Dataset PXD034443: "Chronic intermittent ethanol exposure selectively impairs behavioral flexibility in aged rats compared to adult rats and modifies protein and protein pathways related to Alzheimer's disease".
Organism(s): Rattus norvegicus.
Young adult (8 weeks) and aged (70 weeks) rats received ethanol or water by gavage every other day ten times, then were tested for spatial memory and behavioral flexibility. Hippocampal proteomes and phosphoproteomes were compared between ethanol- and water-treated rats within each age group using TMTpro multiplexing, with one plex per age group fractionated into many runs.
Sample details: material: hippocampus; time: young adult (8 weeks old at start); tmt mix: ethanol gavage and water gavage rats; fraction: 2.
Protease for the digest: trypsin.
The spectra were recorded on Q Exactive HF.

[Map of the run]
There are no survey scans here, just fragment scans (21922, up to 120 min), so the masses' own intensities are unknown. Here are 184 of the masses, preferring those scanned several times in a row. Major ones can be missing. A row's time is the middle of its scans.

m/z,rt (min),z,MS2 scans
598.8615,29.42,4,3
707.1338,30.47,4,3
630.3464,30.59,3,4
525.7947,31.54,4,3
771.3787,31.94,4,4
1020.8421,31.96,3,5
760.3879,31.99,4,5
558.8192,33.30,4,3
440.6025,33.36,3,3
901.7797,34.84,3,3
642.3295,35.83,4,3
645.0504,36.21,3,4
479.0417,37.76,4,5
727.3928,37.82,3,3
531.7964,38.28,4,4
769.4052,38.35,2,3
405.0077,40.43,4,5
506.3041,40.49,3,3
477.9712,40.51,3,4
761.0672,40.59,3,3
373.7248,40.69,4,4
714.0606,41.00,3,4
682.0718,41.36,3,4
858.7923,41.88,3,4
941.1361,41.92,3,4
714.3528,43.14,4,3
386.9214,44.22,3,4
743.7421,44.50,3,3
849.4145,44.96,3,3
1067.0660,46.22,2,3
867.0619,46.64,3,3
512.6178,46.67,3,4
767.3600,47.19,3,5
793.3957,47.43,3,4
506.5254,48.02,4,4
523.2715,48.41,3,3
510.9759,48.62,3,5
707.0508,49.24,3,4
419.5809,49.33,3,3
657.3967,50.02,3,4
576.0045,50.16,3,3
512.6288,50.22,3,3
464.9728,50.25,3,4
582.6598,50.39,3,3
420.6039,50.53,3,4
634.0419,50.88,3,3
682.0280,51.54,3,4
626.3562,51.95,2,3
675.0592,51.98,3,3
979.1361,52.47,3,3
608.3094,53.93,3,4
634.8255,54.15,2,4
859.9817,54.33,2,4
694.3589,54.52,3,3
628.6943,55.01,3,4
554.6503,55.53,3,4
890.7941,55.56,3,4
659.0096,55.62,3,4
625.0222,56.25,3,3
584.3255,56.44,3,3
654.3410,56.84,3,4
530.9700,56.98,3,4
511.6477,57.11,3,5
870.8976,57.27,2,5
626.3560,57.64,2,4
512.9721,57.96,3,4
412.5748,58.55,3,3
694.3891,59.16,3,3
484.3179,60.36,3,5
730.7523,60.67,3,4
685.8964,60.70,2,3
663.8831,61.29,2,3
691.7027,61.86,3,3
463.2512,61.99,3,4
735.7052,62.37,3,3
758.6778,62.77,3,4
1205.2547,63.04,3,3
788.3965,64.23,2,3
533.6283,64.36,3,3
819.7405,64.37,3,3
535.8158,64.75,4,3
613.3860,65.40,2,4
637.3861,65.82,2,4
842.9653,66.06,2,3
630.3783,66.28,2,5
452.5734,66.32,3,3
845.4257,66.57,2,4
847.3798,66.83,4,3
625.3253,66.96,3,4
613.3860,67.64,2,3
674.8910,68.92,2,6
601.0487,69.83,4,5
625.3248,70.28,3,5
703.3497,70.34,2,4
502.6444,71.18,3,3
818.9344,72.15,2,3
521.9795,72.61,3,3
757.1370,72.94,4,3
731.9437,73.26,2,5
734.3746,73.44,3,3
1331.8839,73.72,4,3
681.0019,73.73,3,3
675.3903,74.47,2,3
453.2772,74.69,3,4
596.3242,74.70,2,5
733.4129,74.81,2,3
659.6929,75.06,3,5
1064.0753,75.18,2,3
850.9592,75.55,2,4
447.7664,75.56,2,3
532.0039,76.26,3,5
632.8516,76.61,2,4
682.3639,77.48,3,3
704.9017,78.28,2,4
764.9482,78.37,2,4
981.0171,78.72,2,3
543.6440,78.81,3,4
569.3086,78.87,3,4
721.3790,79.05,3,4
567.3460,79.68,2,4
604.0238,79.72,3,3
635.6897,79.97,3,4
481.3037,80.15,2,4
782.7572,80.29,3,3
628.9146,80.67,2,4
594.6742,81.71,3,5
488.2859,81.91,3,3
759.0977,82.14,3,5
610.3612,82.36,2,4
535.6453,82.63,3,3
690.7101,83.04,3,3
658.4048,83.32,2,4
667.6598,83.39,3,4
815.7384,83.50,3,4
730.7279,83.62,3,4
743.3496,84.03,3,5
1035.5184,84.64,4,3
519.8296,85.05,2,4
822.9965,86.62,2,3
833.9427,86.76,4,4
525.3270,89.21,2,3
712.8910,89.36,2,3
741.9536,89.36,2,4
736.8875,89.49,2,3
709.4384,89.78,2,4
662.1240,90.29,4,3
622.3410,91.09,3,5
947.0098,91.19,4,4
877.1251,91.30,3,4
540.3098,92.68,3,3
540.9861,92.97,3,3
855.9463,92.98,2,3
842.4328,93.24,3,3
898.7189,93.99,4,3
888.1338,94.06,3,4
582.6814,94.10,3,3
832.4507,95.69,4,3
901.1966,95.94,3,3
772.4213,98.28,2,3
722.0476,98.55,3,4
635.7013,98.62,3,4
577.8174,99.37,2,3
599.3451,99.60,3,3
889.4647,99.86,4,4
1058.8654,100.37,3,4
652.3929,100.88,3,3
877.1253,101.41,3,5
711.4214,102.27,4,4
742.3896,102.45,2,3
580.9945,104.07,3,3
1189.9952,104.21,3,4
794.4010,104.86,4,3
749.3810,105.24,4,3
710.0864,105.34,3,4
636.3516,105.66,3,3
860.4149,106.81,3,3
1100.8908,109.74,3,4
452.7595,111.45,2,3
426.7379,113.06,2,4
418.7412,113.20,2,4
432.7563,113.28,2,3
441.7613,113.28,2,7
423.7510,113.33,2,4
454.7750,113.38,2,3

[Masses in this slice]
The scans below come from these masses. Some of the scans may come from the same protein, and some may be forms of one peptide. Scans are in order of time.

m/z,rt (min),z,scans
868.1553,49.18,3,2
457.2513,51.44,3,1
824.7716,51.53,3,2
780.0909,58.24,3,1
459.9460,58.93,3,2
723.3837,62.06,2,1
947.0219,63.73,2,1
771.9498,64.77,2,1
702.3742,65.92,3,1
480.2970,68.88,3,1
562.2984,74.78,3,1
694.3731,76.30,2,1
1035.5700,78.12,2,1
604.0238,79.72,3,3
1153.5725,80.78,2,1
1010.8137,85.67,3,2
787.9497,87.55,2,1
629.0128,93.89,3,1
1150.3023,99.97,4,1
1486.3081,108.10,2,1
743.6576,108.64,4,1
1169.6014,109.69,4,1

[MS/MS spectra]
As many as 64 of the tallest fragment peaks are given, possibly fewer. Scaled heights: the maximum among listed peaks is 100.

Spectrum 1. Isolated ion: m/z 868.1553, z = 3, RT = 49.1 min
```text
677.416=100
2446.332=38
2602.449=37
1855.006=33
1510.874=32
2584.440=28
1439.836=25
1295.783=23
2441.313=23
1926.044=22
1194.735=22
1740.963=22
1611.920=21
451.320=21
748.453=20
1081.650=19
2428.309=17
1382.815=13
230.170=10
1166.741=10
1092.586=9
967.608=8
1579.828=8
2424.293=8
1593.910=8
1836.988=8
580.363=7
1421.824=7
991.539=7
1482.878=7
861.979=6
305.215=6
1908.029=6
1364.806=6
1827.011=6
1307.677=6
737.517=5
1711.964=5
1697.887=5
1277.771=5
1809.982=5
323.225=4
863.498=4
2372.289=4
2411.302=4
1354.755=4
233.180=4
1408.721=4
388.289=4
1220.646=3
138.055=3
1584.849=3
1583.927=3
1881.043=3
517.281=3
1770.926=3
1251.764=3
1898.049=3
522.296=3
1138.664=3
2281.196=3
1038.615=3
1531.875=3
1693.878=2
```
Labelled peaks: y1 +K(tmtpro) 451.320, y2 +E 580.363, y3 +P 677.416, y4 +A 748.453, y6 +EN 991.539, y7 +T 1092.586, y9 +GA 1220.646, y10 +S 1307.677, y11 +T 1408.721, b1 +(tmtpro)-K(tmtpro) 737.517, b3 +TE 967.608, b4 +N 1081.650, b5 +L 1194.735, b6 +T 1295.783, b7 +S 1382.815, b8 +G 1439.836, b9 +A 1510.874, b10 +T 1611.920, b11 +E 1740.963, b12 +N 1855.006, b13 +A 1926.044, b6-H2O 1277.771, b7-H2O 1364.806, b8-H2O 1421.824, b10-H2O 1593.910, b11-H2O^2+ 861.979, b12-H2O 1836.988, b13-H2O 1908.029, a5 1166.741, a9 1482.878, a10 1583.927, a12 1827.011, a13 1898.049, prec 2602.449, whole tag 305.215
Putative IDs:
- (tmtpro)-K(tmtpro)TENLTSGATENAPEK(tmtpro): firm, 99%
Protein: High affinity cGMP-specific 3',5'-cyclic phosphodiesterase 9A (Pde9a, Q8QZV1)

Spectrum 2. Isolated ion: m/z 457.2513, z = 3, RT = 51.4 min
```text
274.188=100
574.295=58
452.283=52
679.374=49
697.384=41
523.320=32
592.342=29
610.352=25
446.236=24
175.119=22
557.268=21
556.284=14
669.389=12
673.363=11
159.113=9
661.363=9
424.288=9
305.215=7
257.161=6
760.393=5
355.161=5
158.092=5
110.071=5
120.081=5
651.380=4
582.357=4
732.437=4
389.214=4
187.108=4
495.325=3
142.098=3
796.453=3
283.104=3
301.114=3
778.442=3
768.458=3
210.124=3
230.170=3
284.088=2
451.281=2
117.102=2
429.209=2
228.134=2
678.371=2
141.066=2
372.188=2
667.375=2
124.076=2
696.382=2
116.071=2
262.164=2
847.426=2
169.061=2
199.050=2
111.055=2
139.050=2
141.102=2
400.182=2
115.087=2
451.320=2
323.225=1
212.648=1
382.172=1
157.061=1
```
Labelled peaks: y1 +R 175.119, y2 +V 274.188, y3 +D 389.214, y4 +G 446.236, y5 +Q 574.295, y6 +V 673.363, y7 +S 760.393, y8 +S 847.426, b1 +(tmtpro)-F 452.283, b2 +A 523.320, b3 +S 610.352, b4 +S 697.384, b5 +V 796.453, y1-NH3 158.092, y2-NH3 257.161, y3-NH3 372.188, y4-NH3 429.209, y5-H2O 556.284, y5-NH3 557.268, b3-H2O 592.342, b4-H2O 679.374, b5-H2O 778.442, a1 424.288, a2 495.325, a3 582.357, a4 669.389, a5 768.458, internal-SV-CO 159.113, internal-SV 187.108, internal-VQ 228.134, internal-QGD 301.114, internal-VQGD 400.182, Imm-F 120.081, whole tag 305.215
Putative IDs:
- (tmtpro)-FASSVQGDVR: firm, 99%
Protein: Ketimine reductase mu-crystallin (Crym, Q9QYU4)

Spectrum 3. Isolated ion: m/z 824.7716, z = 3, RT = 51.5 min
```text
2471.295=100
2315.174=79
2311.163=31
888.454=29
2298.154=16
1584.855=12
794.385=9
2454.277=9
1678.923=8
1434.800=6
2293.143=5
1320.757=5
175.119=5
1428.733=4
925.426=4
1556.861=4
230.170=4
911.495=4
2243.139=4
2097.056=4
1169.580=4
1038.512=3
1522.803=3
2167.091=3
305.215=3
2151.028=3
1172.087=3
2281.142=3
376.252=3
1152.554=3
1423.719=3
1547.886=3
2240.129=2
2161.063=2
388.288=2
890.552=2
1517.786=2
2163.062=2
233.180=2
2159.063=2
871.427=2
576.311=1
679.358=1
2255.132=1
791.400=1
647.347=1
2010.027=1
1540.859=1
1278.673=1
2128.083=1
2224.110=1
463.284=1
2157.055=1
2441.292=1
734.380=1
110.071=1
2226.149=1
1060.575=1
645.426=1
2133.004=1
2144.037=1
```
Labelled peaks: y1 +R 175.119, y6 576.311, y7 +A 647.347, y8 +S 734.380, y9 +G 791.400, y10 +P 888.454, y11 +K(tmtpro) 1320.757, y12 +N 1434.800, y13 +L 1547.886, y14 +M 1678.923, y17 +SED 2010.027, y18 +S 2097.056, b1 +(tmtpro)-A 376.252, b2 +S 463.284, b4 +SE 679.358, b5 +D 794.385, b6 +M 925.426, b7 +L 1038.512, b8 +N 1152.554, b9 +K(tmtpro) 1584.855, b16 2128.083, y10-NH3 871.427, a9 1556.861, whole tag 305.215
Putative IDs:
- (tmtpro)-ASSEDMLNK(tmtpro)PGSASSGVAR: firm, 99%
Protein: Sperm antigen with calponin homology and coiled-coil domains 1 (Specc1, A0A0G2K5D7)

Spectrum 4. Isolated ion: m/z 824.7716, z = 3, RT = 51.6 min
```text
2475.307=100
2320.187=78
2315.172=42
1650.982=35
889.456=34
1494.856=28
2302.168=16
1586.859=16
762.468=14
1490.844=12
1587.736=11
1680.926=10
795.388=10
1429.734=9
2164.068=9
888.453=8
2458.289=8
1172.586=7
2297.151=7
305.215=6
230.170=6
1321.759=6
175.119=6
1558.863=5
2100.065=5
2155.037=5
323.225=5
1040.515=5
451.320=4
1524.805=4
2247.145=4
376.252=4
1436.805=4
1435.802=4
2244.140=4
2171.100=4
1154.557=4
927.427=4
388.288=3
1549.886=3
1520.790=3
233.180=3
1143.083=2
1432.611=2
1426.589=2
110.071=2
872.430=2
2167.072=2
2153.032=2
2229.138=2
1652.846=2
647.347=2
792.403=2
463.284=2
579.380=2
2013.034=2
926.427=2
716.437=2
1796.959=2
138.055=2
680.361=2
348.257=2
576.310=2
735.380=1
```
The same precursor as scan 3 and at about the same time. Shared peaks include scan 3's b1, b2, y1, y6, y7 and y10.
Labelled peaks: y1 +R 175.119, y6 576.310, y7 +A 647.347, y10 +PGS 888.453, b1 +(tmtpro)-A 376.252, b2 +S 463.284, y18-NH3^2+ 1040.515, a1 348.257, whole tag 305.215
Putative IDs:
- (tmtpro)-ASSEDMLNK(tmtpro)PGSASSGVAR: good, 90%
Protein: Sperm antigen with calponin homology and coiled-coil domains 1 (Specc1, A0A0G2K5D7)

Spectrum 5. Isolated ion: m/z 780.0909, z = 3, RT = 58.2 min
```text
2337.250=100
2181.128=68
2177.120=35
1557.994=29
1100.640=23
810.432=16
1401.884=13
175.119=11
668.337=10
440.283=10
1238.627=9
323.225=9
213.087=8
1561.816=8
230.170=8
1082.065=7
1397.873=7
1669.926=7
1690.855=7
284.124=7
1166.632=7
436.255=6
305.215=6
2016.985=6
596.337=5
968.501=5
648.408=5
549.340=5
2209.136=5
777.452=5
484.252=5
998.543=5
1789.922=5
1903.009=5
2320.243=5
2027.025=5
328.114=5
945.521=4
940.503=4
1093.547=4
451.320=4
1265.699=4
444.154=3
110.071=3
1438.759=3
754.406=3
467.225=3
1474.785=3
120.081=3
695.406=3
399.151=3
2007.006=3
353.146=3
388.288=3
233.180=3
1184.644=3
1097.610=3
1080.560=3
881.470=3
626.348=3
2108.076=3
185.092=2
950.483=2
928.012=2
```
Labelled peaks: y1 +R 175.119, y4 +PPD 484.252, y6 +PS 668.337, y7 +K(tmtpro) 1100.640, y11 1474.785, y12 +S 1561.816, y13 +E 1690.855, y14 +V 1789.922, y15 +L 1903.009, b1 +(tmtpro)-M 436.255, b2 +L 549.340, b3 +V 648.408, b4 +E 777.452, b9 1238.627, b12^2+ +K(tmtpro)PS 928.012, y4-NH3 467.225, whole tag 305.215
Putative IDs:
- (tmtpro)-MLVESGTTDK(tmtpro)PSPPDR: firm, 99%
Protein: E3 ubiquitin-protein ligase HERC2 (Herc2, A0A0G2JUC9)

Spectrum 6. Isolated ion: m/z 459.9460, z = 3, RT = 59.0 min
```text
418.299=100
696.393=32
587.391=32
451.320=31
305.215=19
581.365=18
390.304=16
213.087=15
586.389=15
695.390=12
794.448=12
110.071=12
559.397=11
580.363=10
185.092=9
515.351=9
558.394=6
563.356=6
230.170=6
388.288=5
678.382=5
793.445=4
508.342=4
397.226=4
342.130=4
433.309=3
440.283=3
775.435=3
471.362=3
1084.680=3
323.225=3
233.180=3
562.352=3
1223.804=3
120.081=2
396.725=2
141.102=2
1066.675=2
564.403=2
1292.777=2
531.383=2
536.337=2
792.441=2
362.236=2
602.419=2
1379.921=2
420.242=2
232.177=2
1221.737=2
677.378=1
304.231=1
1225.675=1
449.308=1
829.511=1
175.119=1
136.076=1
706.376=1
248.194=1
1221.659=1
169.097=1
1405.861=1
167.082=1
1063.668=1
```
Labelled peaks: y1 +K(tmtpro) 451.320, y2 +E 580.363, y3 +D 695.390, y4 +P 792.441, y4^2+ 396.725, b1 +(tmtpro)-L 418.299, b2 +P 515.351, b3 +A 586.389, y1-H2O 433.309, y2-H2O 562.352, y3-H2O 677.378, a1 390.304, a3 558.394, internal-PA-CO 141.102, internal-PA 169.097, internal-PD-CO 185.092, internal-PD 213.087, internal-PDE 342.130, whole tag 305.215
Putative IDs:
- (tmtpro)-LPAPDEK(tmtpro): firm, 99%
Protein: Glycogen phosphorylase, muscle form (Pygm, P09812)

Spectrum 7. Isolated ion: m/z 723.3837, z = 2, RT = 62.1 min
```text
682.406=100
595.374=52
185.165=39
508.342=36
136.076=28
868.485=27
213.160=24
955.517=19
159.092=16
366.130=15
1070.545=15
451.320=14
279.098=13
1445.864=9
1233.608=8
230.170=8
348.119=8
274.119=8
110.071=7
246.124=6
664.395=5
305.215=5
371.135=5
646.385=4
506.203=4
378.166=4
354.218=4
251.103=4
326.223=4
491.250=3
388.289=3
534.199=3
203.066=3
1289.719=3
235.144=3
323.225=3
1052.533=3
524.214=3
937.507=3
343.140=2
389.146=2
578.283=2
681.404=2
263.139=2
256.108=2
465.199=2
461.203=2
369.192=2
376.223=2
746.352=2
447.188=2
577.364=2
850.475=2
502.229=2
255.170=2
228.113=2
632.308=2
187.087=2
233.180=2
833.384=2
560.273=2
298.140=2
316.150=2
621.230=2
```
Labelled peaks: y1 +K(tmtpro) 451.320, y2 +G 508.342, y3 +S 595.374, y4 +S 682.406, y5 +W 868.485, y6 +S 955.517, y7 +D 1070.545, y8 +Y 1233.608, b2 +LV 213.160, b3 +Y 376.223, b4 +D 491.250, b5 +S 578.283, y3-H2O 577.364, y4-H2O 664.395, y5-H2O 850.475, y6-H2O 937.507, y7-H2O 1052.533, b5-H2O 560.273, b6-H2O 746.352, b7-H2O 833.384, a2 185.165, internal-DS 203.066, internal-VY-CO 235.144, internal-SW-CO 246.124, internal-YD-CO 251.103, internal-SW-H2O 256.108, internal-VY 263.139, internal-SW 274.119, internal-YD 279.098, internal-YDS-H2O 348.119, internal-YDS 366.130, internal-DSW-H2O 371.135, internal-VYD 378.166, internal-DSW 389.146, internal-VYDS 465.199, Imm-Y 136.076, Imm-W 159.092, whole tag 305.215
Putative IDs:
- LVYDSWSSGK(tmtpro): firm, 99%
Protein: Ketimine reductase mu-crystallin (Crym, Q9QYU4)

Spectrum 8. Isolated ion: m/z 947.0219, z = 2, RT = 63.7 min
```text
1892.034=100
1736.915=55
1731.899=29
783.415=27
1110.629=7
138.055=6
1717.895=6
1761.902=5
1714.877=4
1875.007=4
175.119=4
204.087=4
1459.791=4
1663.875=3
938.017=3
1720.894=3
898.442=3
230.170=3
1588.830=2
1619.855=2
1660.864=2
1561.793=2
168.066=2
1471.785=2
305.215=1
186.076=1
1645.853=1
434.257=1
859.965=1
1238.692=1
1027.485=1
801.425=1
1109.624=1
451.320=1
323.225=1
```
Labelled peaks: y1 +R 175.119, y7 783.415, y8 +D 898.442, y9 +E 1027.485, y10 +K(tmtpro) 1459.791, b1 +(tmtpro)-E 434.257, b4 +K(tmtpro)ED 1110.629, b6 +GA 1238.692, b9 +FSF 1619.855, b10^2+ +V 859.965, b9-H2O^2+ 801.425, prec-H2O^2+ 938.017, whole tag 305.215
Putative IDs:
- (tmtpro)-EK(tmtpro)EDGAFSFVR: firm, 99%
Protein: Sorting nexin-17 (Snx17, Q6AYS6)

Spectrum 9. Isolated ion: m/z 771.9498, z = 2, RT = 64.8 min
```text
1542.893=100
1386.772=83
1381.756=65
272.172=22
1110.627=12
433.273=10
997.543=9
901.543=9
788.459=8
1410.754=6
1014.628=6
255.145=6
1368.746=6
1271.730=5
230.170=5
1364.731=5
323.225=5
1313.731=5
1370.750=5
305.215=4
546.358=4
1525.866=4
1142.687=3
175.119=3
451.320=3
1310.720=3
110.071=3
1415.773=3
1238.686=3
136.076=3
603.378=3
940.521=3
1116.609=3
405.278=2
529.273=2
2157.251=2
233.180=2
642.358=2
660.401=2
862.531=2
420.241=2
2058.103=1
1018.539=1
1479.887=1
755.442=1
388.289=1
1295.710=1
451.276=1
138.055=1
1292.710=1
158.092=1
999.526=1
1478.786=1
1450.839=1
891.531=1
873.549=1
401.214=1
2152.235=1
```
Labelled peaks: y1 +R 175.119, y2 +P 272.172, y3 +E 401.214, y4 +Q 529.273, y5 +I 642.358, y6 +L 755.442, y8 +GQ 940.521, y9 +G 997.543, y10 +L 1110.627, b1 +(tmtpro)-Q 433.273, b2 +L 546.358, b3 +G 603.378, b4 +G 660.401, b5 +Q 788.459, b6 +L 901.543, b7 +I 1014.628, b8 +Q 1142.687, b9 +E 1271.730, y1-NH3 158.092, y2-NH3 255.145, a1 405.278, a6 873.549, prec 1542.893, whole tag 305.215
Putative IDs:
- (tmtpro)-QLGGQLIQEPR: firm, 99%
Protein: Netrin receptor UNC5A (Unc5a, O08721)

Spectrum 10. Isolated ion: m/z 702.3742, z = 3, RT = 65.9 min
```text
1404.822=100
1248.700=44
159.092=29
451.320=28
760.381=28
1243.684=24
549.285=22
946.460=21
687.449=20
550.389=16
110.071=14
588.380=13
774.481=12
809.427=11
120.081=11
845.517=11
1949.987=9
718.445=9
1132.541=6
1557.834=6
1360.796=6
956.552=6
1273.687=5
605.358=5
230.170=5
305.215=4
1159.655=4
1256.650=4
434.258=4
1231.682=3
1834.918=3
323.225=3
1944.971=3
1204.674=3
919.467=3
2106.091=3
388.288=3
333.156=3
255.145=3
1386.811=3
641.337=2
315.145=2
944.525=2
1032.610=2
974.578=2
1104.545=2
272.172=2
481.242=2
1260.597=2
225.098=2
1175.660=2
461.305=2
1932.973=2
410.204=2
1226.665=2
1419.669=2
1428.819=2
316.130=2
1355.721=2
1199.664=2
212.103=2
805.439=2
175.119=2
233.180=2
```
Labelled peaks: y1 +K(tmtpro) 451.320, y2 +V 550.389, y3 +H 687.449, y4 +S 774.481, y5 +A 845.517, y7 +WQ 1159.655, b1 +(tmtpro)-E 434.258, b2 +D 549.285, b4 +PN 760.381, b5 +W 946.460, b6 +W 1132.541, b7 +Q 1260.597, y6-NH3 956.552, a6 1104.545, Imm-H 110.071, Imm-W 159.092, whole tag 305.215
Putative IDs:
- (tmtpro)-EDPNWWQASHVK(tmtpro): firm, 99%
Protein: Protein associated with LIN7 2, MAGUK p55 family member (Pals2, B5DFE0)

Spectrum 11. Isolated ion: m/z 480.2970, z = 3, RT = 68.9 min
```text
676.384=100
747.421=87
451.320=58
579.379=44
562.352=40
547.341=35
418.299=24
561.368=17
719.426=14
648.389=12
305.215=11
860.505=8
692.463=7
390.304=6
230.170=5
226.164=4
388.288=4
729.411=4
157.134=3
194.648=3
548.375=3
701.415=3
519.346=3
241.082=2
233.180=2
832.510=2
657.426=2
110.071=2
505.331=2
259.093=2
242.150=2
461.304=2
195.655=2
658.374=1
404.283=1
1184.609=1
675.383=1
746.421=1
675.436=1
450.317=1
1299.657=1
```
Labelled peaks: y1 +K(tmtpro) 451.320, y1^2+ 226.164, y2 +Q 579.379, y3 +L 692.463, b1 +(tmtpro)-L 418.299, b2 +E 547.341, b3 +E 676.384, b4 +A 747.421, b5 +L 860.505, y2-H2O 561.368, y2-NH3 562.352, y3-NH3 675.436, b3-H2O 658.374, b4-H2O 729.411, a1 390.304, a2 519.346, a3 648.389, a4 719.426, a5 832.510, internal-EE-H2O 241.082, internal-LQ 242.150, internal-EE 259.093, whole tag 305.215
Putative IDs:
- (tmtpro)-LEEALQK(tmtpro): tentative, 60%
- (tmtpro)-IEEALQK(tmtpro): speculative, 35%
The sequence fits with Ile and with Leu.
Protein: Citron rho-interacting kinase (Cit, E9PSL7) (or a close relative)

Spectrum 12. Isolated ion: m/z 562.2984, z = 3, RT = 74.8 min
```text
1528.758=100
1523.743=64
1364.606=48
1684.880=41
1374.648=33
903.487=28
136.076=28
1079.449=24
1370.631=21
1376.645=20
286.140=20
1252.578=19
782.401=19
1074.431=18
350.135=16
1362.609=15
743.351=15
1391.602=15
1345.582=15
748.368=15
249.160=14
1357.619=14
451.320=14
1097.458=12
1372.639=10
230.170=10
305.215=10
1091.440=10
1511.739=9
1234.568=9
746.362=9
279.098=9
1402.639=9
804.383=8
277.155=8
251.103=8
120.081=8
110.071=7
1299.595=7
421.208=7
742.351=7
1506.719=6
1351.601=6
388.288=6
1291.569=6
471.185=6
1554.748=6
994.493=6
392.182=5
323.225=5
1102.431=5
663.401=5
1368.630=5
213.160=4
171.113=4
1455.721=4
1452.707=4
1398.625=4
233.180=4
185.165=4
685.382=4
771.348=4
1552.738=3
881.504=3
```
Labelled peaks: -
Putative IDs: unidentified

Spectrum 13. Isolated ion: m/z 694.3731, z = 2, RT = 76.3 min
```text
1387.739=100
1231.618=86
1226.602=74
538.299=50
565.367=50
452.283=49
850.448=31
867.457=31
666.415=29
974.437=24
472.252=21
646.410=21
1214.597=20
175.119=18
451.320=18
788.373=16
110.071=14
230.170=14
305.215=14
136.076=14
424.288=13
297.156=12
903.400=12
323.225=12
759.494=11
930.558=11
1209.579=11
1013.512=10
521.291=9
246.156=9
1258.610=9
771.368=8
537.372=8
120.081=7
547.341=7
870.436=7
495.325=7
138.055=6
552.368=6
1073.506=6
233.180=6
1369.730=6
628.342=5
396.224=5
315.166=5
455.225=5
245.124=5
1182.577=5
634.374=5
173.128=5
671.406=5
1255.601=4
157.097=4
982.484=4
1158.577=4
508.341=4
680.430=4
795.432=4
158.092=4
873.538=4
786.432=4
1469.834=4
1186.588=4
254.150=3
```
Labelled peaks: y1 +R 175.119, y4 +YLS 538.299, y7 +LTD 867.457, y8 +D 982.484, b2 +(tmtpro)-TD 521.291, b3 +L 634.374, b5 +TD 850.448, b6 +Y 1013.512, y1-NH3 158.092, y2-NH3 245.124, prec 1387.739, Imm-Y 136.076, whole tag 305.215
Putative IDs:
- (tmtpro)-TDLTDYLSR: firm, 99%
Protein: Cytochrome b-c1 complex subunit 1, mitochondrial (Uqcrc1, Q68FY0)

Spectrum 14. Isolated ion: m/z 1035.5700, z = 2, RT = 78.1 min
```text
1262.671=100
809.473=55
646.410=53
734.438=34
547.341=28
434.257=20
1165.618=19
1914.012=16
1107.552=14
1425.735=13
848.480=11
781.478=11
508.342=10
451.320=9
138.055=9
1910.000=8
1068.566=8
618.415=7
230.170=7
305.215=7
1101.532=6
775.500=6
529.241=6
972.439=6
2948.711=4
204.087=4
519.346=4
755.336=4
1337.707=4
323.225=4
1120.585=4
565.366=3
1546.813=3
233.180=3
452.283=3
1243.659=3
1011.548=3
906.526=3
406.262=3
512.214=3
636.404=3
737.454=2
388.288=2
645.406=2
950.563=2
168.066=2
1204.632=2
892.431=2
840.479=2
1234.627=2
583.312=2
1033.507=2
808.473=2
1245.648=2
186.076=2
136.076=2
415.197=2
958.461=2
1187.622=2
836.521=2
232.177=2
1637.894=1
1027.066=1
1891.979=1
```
Labelled peaks: y1 +K(tmtpro) 451.320, y7 1120.585, y8 +N 1234.627, b1 +(tmtpro)-F 452.283, b2 +I 565.366, b3 +A 636.404, b4 +T 737.454, b5 +V 836.521, b6 +N 950.563, prec-NH3^2+ 1027.066, whole tag 305.215
Putative IDs:
- (tmtpro)-FIATVNPEEEANK(tmtpro): good, 90%
Protein: Leucine-rich repeat and WD repeat-containing protein 1 (Lrwd1, A0A140UHX1)

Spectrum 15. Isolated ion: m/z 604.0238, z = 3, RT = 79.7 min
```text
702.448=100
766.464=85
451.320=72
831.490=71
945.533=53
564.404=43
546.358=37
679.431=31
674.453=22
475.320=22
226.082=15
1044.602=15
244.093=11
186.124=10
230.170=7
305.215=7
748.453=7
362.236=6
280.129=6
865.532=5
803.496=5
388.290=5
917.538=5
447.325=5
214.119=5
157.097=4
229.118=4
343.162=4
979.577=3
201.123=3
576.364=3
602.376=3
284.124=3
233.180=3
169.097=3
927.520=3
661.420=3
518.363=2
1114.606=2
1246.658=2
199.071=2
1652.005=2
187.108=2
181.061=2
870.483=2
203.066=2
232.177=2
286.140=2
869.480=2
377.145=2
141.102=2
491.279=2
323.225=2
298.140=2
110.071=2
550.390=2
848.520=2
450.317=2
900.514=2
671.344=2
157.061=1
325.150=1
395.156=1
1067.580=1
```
Labelled peaks: y1 +K(tmtpro) 451.320, y2 +L 564.404, y3 +D 679.431, y4 +S 766.464, y5 +V 865.532, y6 +N 979.577, b1 +(tmtpro)-G 362.236, b2 +L 475.320, b3 +A 546.358, b5 +GV 702.448, b6 +E 831.490, b7 +N 945.533, b8 +V 1044.602, b10 +SD 1246.658, y3-H2O 661.420, y4-H2O 748.453, b7-H2O 927.520, b9-NH3 1114.606, a2 447.325, a3 518.363, a5 674.453, a6 803.496, a7 917.538, internal-GV 157.097, internal-VS-H2O 169.097, internal-NV-CO 186.124, internal-VS 187.108, internal-VE-CO 201.123, internal-SD 203.066, internal-NV 214.119, internal-EN-H2O 226.082, internal-VE 229.118, internal-EN 244.093, internal-GVE 286.140, internal-VEN-H2O 325.150, internal-VEN 343.162, whole tag 305.215
Putative IDs:
- (tmtpro)-GLAGVENVSDLK(tmtpro): firm, 99%
Protein: Glycogen phosphorylase, muscle form (Pygm, P09812)

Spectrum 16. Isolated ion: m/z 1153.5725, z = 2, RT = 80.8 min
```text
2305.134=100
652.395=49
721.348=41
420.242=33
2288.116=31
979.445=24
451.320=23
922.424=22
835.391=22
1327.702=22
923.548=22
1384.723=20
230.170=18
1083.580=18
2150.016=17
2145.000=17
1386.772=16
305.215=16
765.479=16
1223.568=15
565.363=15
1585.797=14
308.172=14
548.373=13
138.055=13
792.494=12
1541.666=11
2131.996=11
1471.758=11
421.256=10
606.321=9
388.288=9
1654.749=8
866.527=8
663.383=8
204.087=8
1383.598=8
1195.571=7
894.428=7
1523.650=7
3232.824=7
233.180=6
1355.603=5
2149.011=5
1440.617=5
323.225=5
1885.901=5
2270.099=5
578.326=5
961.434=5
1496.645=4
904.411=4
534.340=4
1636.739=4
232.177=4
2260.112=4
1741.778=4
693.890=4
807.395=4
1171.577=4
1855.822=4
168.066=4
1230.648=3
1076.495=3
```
Labelled peaks: y1 +K(tmtpro) 451.320, y2 +N 565.363, y3 +S 652.395, y4 +I 765.479, y5 +T 866.527, y6 +G 923.548, y7 +C(cam) 1083.580, y8 +F 1230.648, y9 +P 1327.702, y10 +G 1384.723, y11 +S 1471.758, y12 +N 1585.797, b1 +(tmtpro)-D 420.242, b2 +W 606.321, b3 +D 721.348, b4 +N 835.391, b5 +S 922.424, b6 +G 979.445, b7 +P 1076.495, b8 +F 1223.568, b9 +C(cam) 1383.598, b10 +G 1440.617, b11 +T 1541.666, b12 +I 1654.749, b13 +S 1741.778, b14 +N 1855.822, b5-H2O 904.411, b6-H2O 961.434, b11-H2O 1523.650, b12-H2O 1636.739, a2 578.326, a4 807.395, a5 894.428, a8 1195.571, a9 1355.603, whole tag 305.215
Putative IDs:
- (tmtpro)-DWDNSGPFC(cam)GTISNK(tmtpro): firm, 99%
Protein: Protein associated with LIN7 2, MAGUK p55 family member (Pals2, B5DFE0)

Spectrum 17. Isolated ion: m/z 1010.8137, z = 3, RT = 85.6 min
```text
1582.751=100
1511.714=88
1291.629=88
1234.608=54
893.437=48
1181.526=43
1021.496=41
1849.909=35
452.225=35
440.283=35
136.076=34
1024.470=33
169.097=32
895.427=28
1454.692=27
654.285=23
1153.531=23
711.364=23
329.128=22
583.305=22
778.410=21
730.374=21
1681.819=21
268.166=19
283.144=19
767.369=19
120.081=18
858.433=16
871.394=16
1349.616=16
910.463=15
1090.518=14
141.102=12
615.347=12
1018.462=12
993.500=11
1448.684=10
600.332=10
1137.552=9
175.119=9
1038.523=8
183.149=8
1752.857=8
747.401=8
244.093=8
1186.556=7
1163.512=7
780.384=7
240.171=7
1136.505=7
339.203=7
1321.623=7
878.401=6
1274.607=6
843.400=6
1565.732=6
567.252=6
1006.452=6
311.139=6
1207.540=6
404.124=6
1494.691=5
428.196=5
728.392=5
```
Labelled peaks: y1 +R 175.119, y3 +YN 452.225, y4 +D 567.252, y5 +S 654.285, y6 +L 767.369, y7 +Q 895.427, y8 +E 1024.470, y9 +I 1137.552, y10 +P 1234.608, y11 +G 1291.629, y12 +Y 1454.692, y13 +G 1511.714, y14 +A 1582.751, y15 +V 1681.819, y16 +A 1752.857, y17 +P 1849.909, b2 +(tmtpro)-YF 615.347, b3 +Y 778.410, b4 +D 893.437, b5 +Q 1021.496, b6 +C(cam) 1181.526, b8 +PA 1349.616, b9 +V 1448.684, y7-NH3 878.401, y8-H2O 1006.452, y11-NH3 1274.607, y13-NH3 1494.691, y14-NH3 1565.732, b6-H2O 1163.512, a1 440.283, a5 993.500, a6 1153.531, a8 1321.623, internal-PA-CO 141.102, internal-PA 169.097, internal-DQ 244.093, internal-PAV 268.166, internal-FY-CO 283.144, internal-FY 311.139, internal-C(cam)PA 329.128, internal-PAVA 339.203, internal-DQC(cam) 404.124, internal-C(cam)PAV 428.196, Imm-F 120.081, Imm-Y 136.076
Putative IDs:
- (tmtpro)-YFYDQC(cam)PAVAGYGPIEQLSDYNR: firm, 99%
Protein: Cytochrome b-c1 complex subunit 1, mitochondrial (Uqcrc1, Q68FY0)

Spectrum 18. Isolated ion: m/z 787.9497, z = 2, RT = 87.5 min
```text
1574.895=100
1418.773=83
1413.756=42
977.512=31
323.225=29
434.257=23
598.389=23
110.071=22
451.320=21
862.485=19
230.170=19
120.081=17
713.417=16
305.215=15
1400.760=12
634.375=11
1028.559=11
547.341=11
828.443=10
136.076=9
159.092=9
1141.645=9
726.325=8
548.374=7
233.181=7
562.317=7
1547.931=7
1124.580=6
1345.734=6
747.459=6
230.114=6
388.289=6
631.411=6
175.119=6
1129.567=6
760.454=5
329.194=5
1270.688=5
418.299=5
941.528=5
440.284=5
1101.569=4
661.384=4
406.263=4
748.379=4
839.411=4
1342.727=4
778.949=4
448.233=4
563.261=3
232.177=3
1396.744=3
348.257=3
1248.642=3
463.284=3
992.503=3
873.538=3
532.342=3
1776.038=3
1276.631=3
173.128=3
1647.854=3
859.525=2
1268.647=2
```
Labelled peaks: y1 +K(tmtpro) 451.320, y2 +F 598.389, y3 +D 713.417, y4 +D 828.443, y5 +L 941.528, y6 +S 1028.559, y7 +L 1141.645, b1 +(tmtpro)-E 434.257, b2 +L 547.341, b3 +S 634.375, b4 +L 747.459, b5 +D 862.485, b6 +D 977.512, b7 +F 1124.580, y7-H2O^2+ 562.317, a1 406.263, prec-H2O^2+ 778.949, prec 1574.895, Imm-F 120.081, whole tag 305.215
Putative IDs:
- (tmtpro)-ELSLDDFK(tmtpro): firm, 99%
Protein: Thioredoxin-dependent peroxide reductase, mitochondrial (Prdx3, Q9Z0V6)

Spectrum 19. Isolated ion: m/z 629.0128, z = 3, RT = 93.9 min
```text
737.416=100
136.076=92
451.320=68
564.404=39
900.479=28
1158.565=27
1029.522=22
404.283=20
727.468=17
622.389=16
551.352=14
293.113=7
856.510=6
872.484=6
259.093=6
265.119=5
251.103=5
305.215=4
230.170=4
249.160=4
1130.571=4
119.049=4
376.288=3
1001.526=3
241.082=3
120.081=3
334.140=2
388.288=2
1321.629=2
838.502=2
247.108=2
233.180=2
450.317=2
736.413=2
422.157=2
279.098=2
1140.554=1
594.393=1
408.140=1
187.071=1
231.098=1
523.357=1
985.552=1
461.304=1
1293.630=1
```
Labelled peaks: y1 +K(tmtpro) 451.320, y2 +I 564.404, y3 +Y 727.468, y4 +E 856.510, y5 +E 985.552, b1 +(tmtpro)-V 404.283, b2 +F 551.352, b3 +A 622.389, b4 +D 737.416, b5 +Y 900.479, b6 +E 1029.522, b7 +E 1158.565, b8 +Y 1321.629, y4-H2O 838.502, b7-H2O 1140.554, a1 376.288, a2 523.357, a3 594.393, a5 872.484, a6 1001.526, a7 1130.571, a8 1293.630, internal-AD 187.071, internal-EE-CO 231.098, internal-EE-H2O 241.082, internal-DY-CO 251.103, internal-EE 259.093, internal-YE-CO 265.119, internal-DY 279.098, internal-YE 293.113, internal-FAD 334.140, internal-DYE 408.140, internal-YEE 422.157, Imm-F 120.081, Imm-Y 136.076, whole tag 305.215
Putative IDs:
- (tmtpro)-VFADYEEYIK(tmtpro): firm, 99%
Protein: Glycogen phosphorylase, muscle form (Pygm, P09812)

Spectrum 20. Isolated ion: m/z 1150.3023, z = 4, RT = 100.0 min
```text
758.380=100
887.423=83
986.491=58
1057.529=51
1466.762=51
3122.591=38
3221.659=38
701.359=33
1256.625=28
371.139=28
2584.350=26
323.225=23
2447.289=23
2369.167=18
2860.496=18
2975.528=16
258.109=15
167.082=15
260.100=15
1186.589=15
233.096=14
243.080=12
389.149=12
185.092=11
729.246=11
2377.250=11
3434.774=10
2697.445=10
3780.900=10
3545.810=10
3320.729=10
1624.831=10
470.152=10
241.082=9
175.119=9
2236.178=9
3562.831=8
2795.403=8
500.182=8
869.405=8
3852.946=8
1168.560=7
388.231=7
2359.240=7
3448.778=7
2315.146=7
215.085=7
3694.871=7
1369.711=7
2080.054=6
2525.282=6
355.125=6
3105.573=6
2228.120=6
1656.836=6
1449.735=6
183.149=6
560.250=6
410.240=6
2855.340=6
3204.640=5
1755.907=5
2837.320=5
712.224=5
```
Labelled peaks: y1 +R 175.119, y3 +NV 388.231, y6 +PSE 701.359, y7 +G 758.380, y8 +E 887.423, y9 +V 986.491, y10 +A 1057.529, y12 +AQ 1256.625, y13 +L 1369.711, y14 +P 1466.762, y16 +GT 1624.831, y8-H2O 869.405, y11-NH3 1168.560, y14-NH3 1449.735, internal-PS-H2O 167.082, internal-PS 185.092, internal-QE 258.109, internal-MQE-H2O 371.139, internal-MQE 389.149, internal-PLAQ 410.240
Putative IDs:
- (tmtpro)-EMQENDASMQNVVFDYLHATAFQGTPLAQAVEGPSENVR: good, 90%
Protein: Cytochrome b-c1 complex subunit 1, mitochondrial (Uqcrc1, Q68FY0)

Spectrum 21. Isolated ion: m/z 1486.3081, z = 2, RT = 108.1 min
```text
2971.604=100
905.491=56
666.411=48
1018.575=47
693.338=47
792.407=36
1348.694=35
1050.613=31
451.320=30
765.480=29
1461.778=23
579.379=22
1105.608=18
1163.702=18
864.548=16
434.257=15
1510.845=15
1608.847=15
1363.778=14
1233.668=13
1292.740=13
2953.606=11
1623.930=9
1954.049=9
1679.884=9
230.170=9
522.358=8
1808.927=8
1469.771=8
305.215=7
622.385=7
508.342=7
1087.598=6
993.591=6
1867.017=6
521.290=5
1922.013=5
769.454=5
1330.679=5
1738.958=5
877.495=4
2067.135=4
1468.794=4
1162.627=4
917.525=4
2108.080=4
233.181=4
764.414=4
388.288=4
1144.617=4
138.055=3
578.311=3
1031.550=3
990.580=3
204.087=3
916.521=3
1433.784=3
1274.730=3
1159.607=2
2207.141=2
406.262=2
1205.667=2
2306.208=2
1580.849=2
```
Labelled peaks: y1 +K(tmtpro) 451.320, y2 +A 522.358, y3 +G 579.379, y4 +S 666.411, y5 +V 765.480, y6 +V 864.548, y7 +E 993.591, y8 +G 1050.613, y9 +L 1163.702, y10 +E 1292.740, y11 +A 1363.778, y12 +F 1510.845, y13 +I 1623.930, y14 +D 1738.958, y16 +GA 1867.017, y17 +S 1954.049, y18 +L 2067.135, b1 +(tmtpro)-E 434.257, b2 +S 521.290, b3 +G 578.311, b4 +D 693.338, b5 +V 792.407, b6 +L 905.491, b7 +L 1018.575, b8 +S 1105.608, b9 +G 1162.627, b10 +A 1233.668, b11 +D 1348.694, b12 +I 1461.778, b13 +F 1608.847, b14 +A 1679.884, b15 +E 1808.927, b16 +L 1922.013, b18 +GE 2108.080, b19 +V 2207.141, b20 +V 2306.208, y10-H2O 1274.730, b8-H2O 1087.598, b9-H2O 1144.617, b11-H2O 1330.679, a1 406.262, a5 764.414, a6 877.495, a7 990.580, a10 1205.667, a12 1433.784, a13 1580.849, prec 2971.604, whole tag 305.215
Putative IDs:
- (tmtpro)-ESGDVLLSGADIFAELGEVVSGAK(tmtpro): firm, 99%
Protein: Ketimine reductase mu-crystallin (Crym, Q9QYU4)

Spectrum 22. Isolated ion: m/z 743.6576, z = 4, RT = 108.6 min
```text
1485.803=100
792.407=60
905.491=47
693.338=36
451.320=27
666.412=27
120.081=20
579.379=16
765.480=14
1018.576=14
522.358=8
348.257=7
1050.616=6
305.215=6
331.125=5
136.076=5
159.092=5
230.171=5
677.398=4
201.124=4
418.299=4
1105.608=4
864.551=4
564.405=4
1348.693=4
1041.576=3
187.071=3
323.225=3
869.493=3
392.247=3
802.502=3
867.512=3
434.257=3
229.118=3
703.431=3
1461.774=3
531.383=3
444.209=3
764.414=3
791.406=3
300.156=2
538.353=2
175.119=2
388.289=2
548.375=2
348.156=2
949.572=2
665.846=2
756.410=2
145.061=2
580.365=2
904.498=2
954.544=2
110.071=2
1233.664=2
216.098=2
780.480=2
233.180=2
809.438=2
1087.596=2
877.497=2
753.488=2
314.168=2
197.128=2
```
The same neutral mass as scan 21, in a different charge state. Recurring here: scan 21's b12, y1, y2, y3, y4, y5, y6 and y8.
Labelled peaks: y1 +K(tmtpro) 451.320, y2 +A 522.358, y3 +G 579.379, y4 +S 666.412, y5 +V 765.480, y6 +V 864.551, y8 +GE 1050.616, b1 +(tmtpro)-E 434.257, b4 +SGD 693.338, b5 +V 792.407, b6 +L 905.491, b7 +L 1018.576, b8 +S 1105.608, b10 +GA 1233.664, b11 +D 1348.693, b12 +I 1461.774, b8-H2O 1087.596, a5 764.414, a6 877.497, internal-SG 145.061, internal-AD 187.071, internal-LS 201.124, internal-SGA 216.098, internal-DI 229.118, internal-ADI 300.156, internal-SGAD 331.125, internal-FAE 348.156, Imm-F 120.081, whole tag 305.215
Putative IDs:
- (tmtpro)-ESGDVLLSGADIFAELGEVVSGAK(tmtpro): firm, 99%
Protein: Ketimine reductase mu-crystallin (Crym, Q9QYU4)

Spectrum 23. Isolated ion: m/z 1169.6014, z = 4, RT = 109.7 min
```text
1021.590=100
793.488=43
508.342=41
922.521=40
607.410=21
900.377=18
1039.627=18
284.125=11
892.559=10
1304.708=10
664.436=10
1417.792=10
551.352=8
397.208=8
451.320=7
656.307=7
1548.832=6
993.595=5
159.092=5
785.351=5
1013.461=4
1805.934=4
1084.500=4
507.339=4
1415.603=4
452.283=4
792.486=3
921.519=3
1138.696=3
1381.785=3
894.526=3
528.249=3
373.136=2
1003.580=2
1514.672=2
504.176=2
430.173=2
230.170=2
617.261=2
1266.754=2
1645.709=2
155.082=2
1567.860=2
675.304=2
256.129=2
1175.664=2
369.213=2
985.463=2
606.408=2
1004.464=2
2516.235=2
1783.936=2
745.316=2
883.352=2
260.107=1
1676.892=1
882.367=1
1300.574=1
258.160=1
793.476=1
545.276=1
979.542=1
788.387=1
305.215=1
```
Labelled peaks: y1 +K(tmtpro) 451.320, y2 +G 508.342, y3 +V 607.410, y4 +W 793.488, y5 +V 892.559, y6 +F 1039.627, y7 +V 1138.696, y8 +Q 1266.754, y9 +D 1381.785, y10 +W 1567.860, y12 +DT 1783.936, b1 +(tmtpro)-F 452.283, b2 +V 551.352, b3 +I 664.436, b4 +E 793.476, b5 +E 922.521, b6 +V 1021.590, b8 +PG 1175.664, b9 +E 1304.708, b10 +L 1417.792, b11 +M 1548.832, b12 +Q 1676.892, b13 +E 1805.934, b6-H2O 1003.580, a5 894.526, a6 993.595, internal-PG 155.082, internal-MQ 260.107, internal-PGE 284.125, internal-QED 373.136, internal-PGEL 397.208, internal-WDQ 430.173, internal-MQED 504.176, internal-PGELM 528.249, internal-PGELMQ 656.307, Imm-W 159.092, whole tag 305.215
Putative IDs:
- (tmtpro)-FVIEEVPGELMQEDLATDDVMLLDTWDQVFVWVGK(tmtpro): firm, 99%
Protein: Gelsolin (Gsn, Q68FP1)

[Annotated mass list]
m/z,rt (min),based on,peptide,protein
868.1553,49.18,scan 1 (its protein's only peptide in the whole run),(tmtpro)-K(tmtpro)TENLTSGATENAPEK(tmtpro),Pde9a (rests on one peptide)
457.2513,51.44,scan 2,(tmtpro)-FASSVQGDVR,Crym
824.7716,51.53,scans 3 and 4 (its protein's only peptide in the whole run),(tmtpro)-ASSEDMLNK(tmtpro)PGSASSGVAR,Specc1 (rests on one peptide)
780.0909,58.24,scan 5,(tmtpro)-MLVESGTTDK(tmtpro)PSPPDR,Herc2
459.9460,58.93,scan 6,(tmtpro)-LPAPDEK(tmtpro),Pygm
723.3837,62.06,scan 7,LVYDSWSSGK(tmtpro),Crym
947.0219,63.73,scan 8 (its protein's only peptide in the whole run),(tmtpro)-EK(tmtpro)EDGAFSFVR,Snx17 (rests on one peptide)
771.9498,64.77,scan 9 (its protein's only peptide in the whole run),(tmtpro)-QLGGQLIQEPR,Unc5a (rests on one peptide)
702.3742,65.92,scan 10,(tmtpro)-EDPNWWQASHVK(tmtpro),Pals2
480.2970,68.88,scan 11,(tmtpro)-LEEALQK(tmtpro) (I or L uncertain),Cit (or a close relative)
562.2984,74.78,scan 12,unlabelled,-
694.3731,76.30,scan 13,(tmtpro)-TDLTDYLSR,Uqcrc1
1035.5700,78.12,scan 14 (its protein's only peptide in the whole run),(tmtpro)-FIATVNPEEEANK(tmtpro),Lrwd1 (rests on one peptide)
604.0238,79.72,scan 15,(tmtpro)-GLAGVENVSDLK(tmtpro),Pygm
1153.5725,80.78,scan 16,(tmtpro)-DWDNSGPFC(cam)GTISNK(tmtpro),Pals2
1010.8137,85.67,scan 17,(tmtpro)-YFYDQC(cam)PAVAGYGPIEQLSDYNR,Uqcrc1
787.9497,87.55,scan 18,(tmtpro)-ELSLDDFK(tmtpro),Prdx3
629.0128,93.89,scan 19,(tmtpro)-VFADYEEYIK(tmtpro),Pygm
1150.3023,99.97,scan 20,(tmtpro)-EMQENDASMQNVVFDYLHATAFQGTPLAQAVEGPSENVR,Uqcrc1
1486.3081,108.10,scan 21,(tmtpro)-ESGDVLLSGADIFAELGEVVSGAK(tmtpro),Crym
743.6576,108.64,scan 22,(tmtpro)-ESGDVLLSGADIFAELGEVVSGAK(tmtpro),Crym
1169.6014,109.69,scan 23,(tmtpro)-FVIEEVPGELMQEDLATDDVMLLDTWDQVFVWVGK(tmtpro),Gsn

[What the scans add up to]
- Scans 2, 7, 21 and 22: 3 peptides of Ketimine reductase mu-crystallin (Crym, Q9QYU4). These scans cover residues 176-185, 256-279 and 304-313 of its 313 residues.
- Scans 6, 15 and 19: 3 peptides of Glycogen phosphorylase, muscle form (Pygm, P09812). These scans cover residues 18-29, 774-783 and 835-841 of its 842 residues.
- Scans 10 and 16: 2 peptides of Protein associated with LIN7 2, MAGUK p55 family member (Pals2, B5DFE0). These scans cover residues 281-292 and 316-330 of its 566 residues.
- Scans 13, 17 and 20: 3 peptides of Cytochrome b-c1 complex subunit 1, mitochondrial (Uqcrc1, Q68FY0). These scans cover residues 171-209, 214-222 and 448-470 of its 480 residues.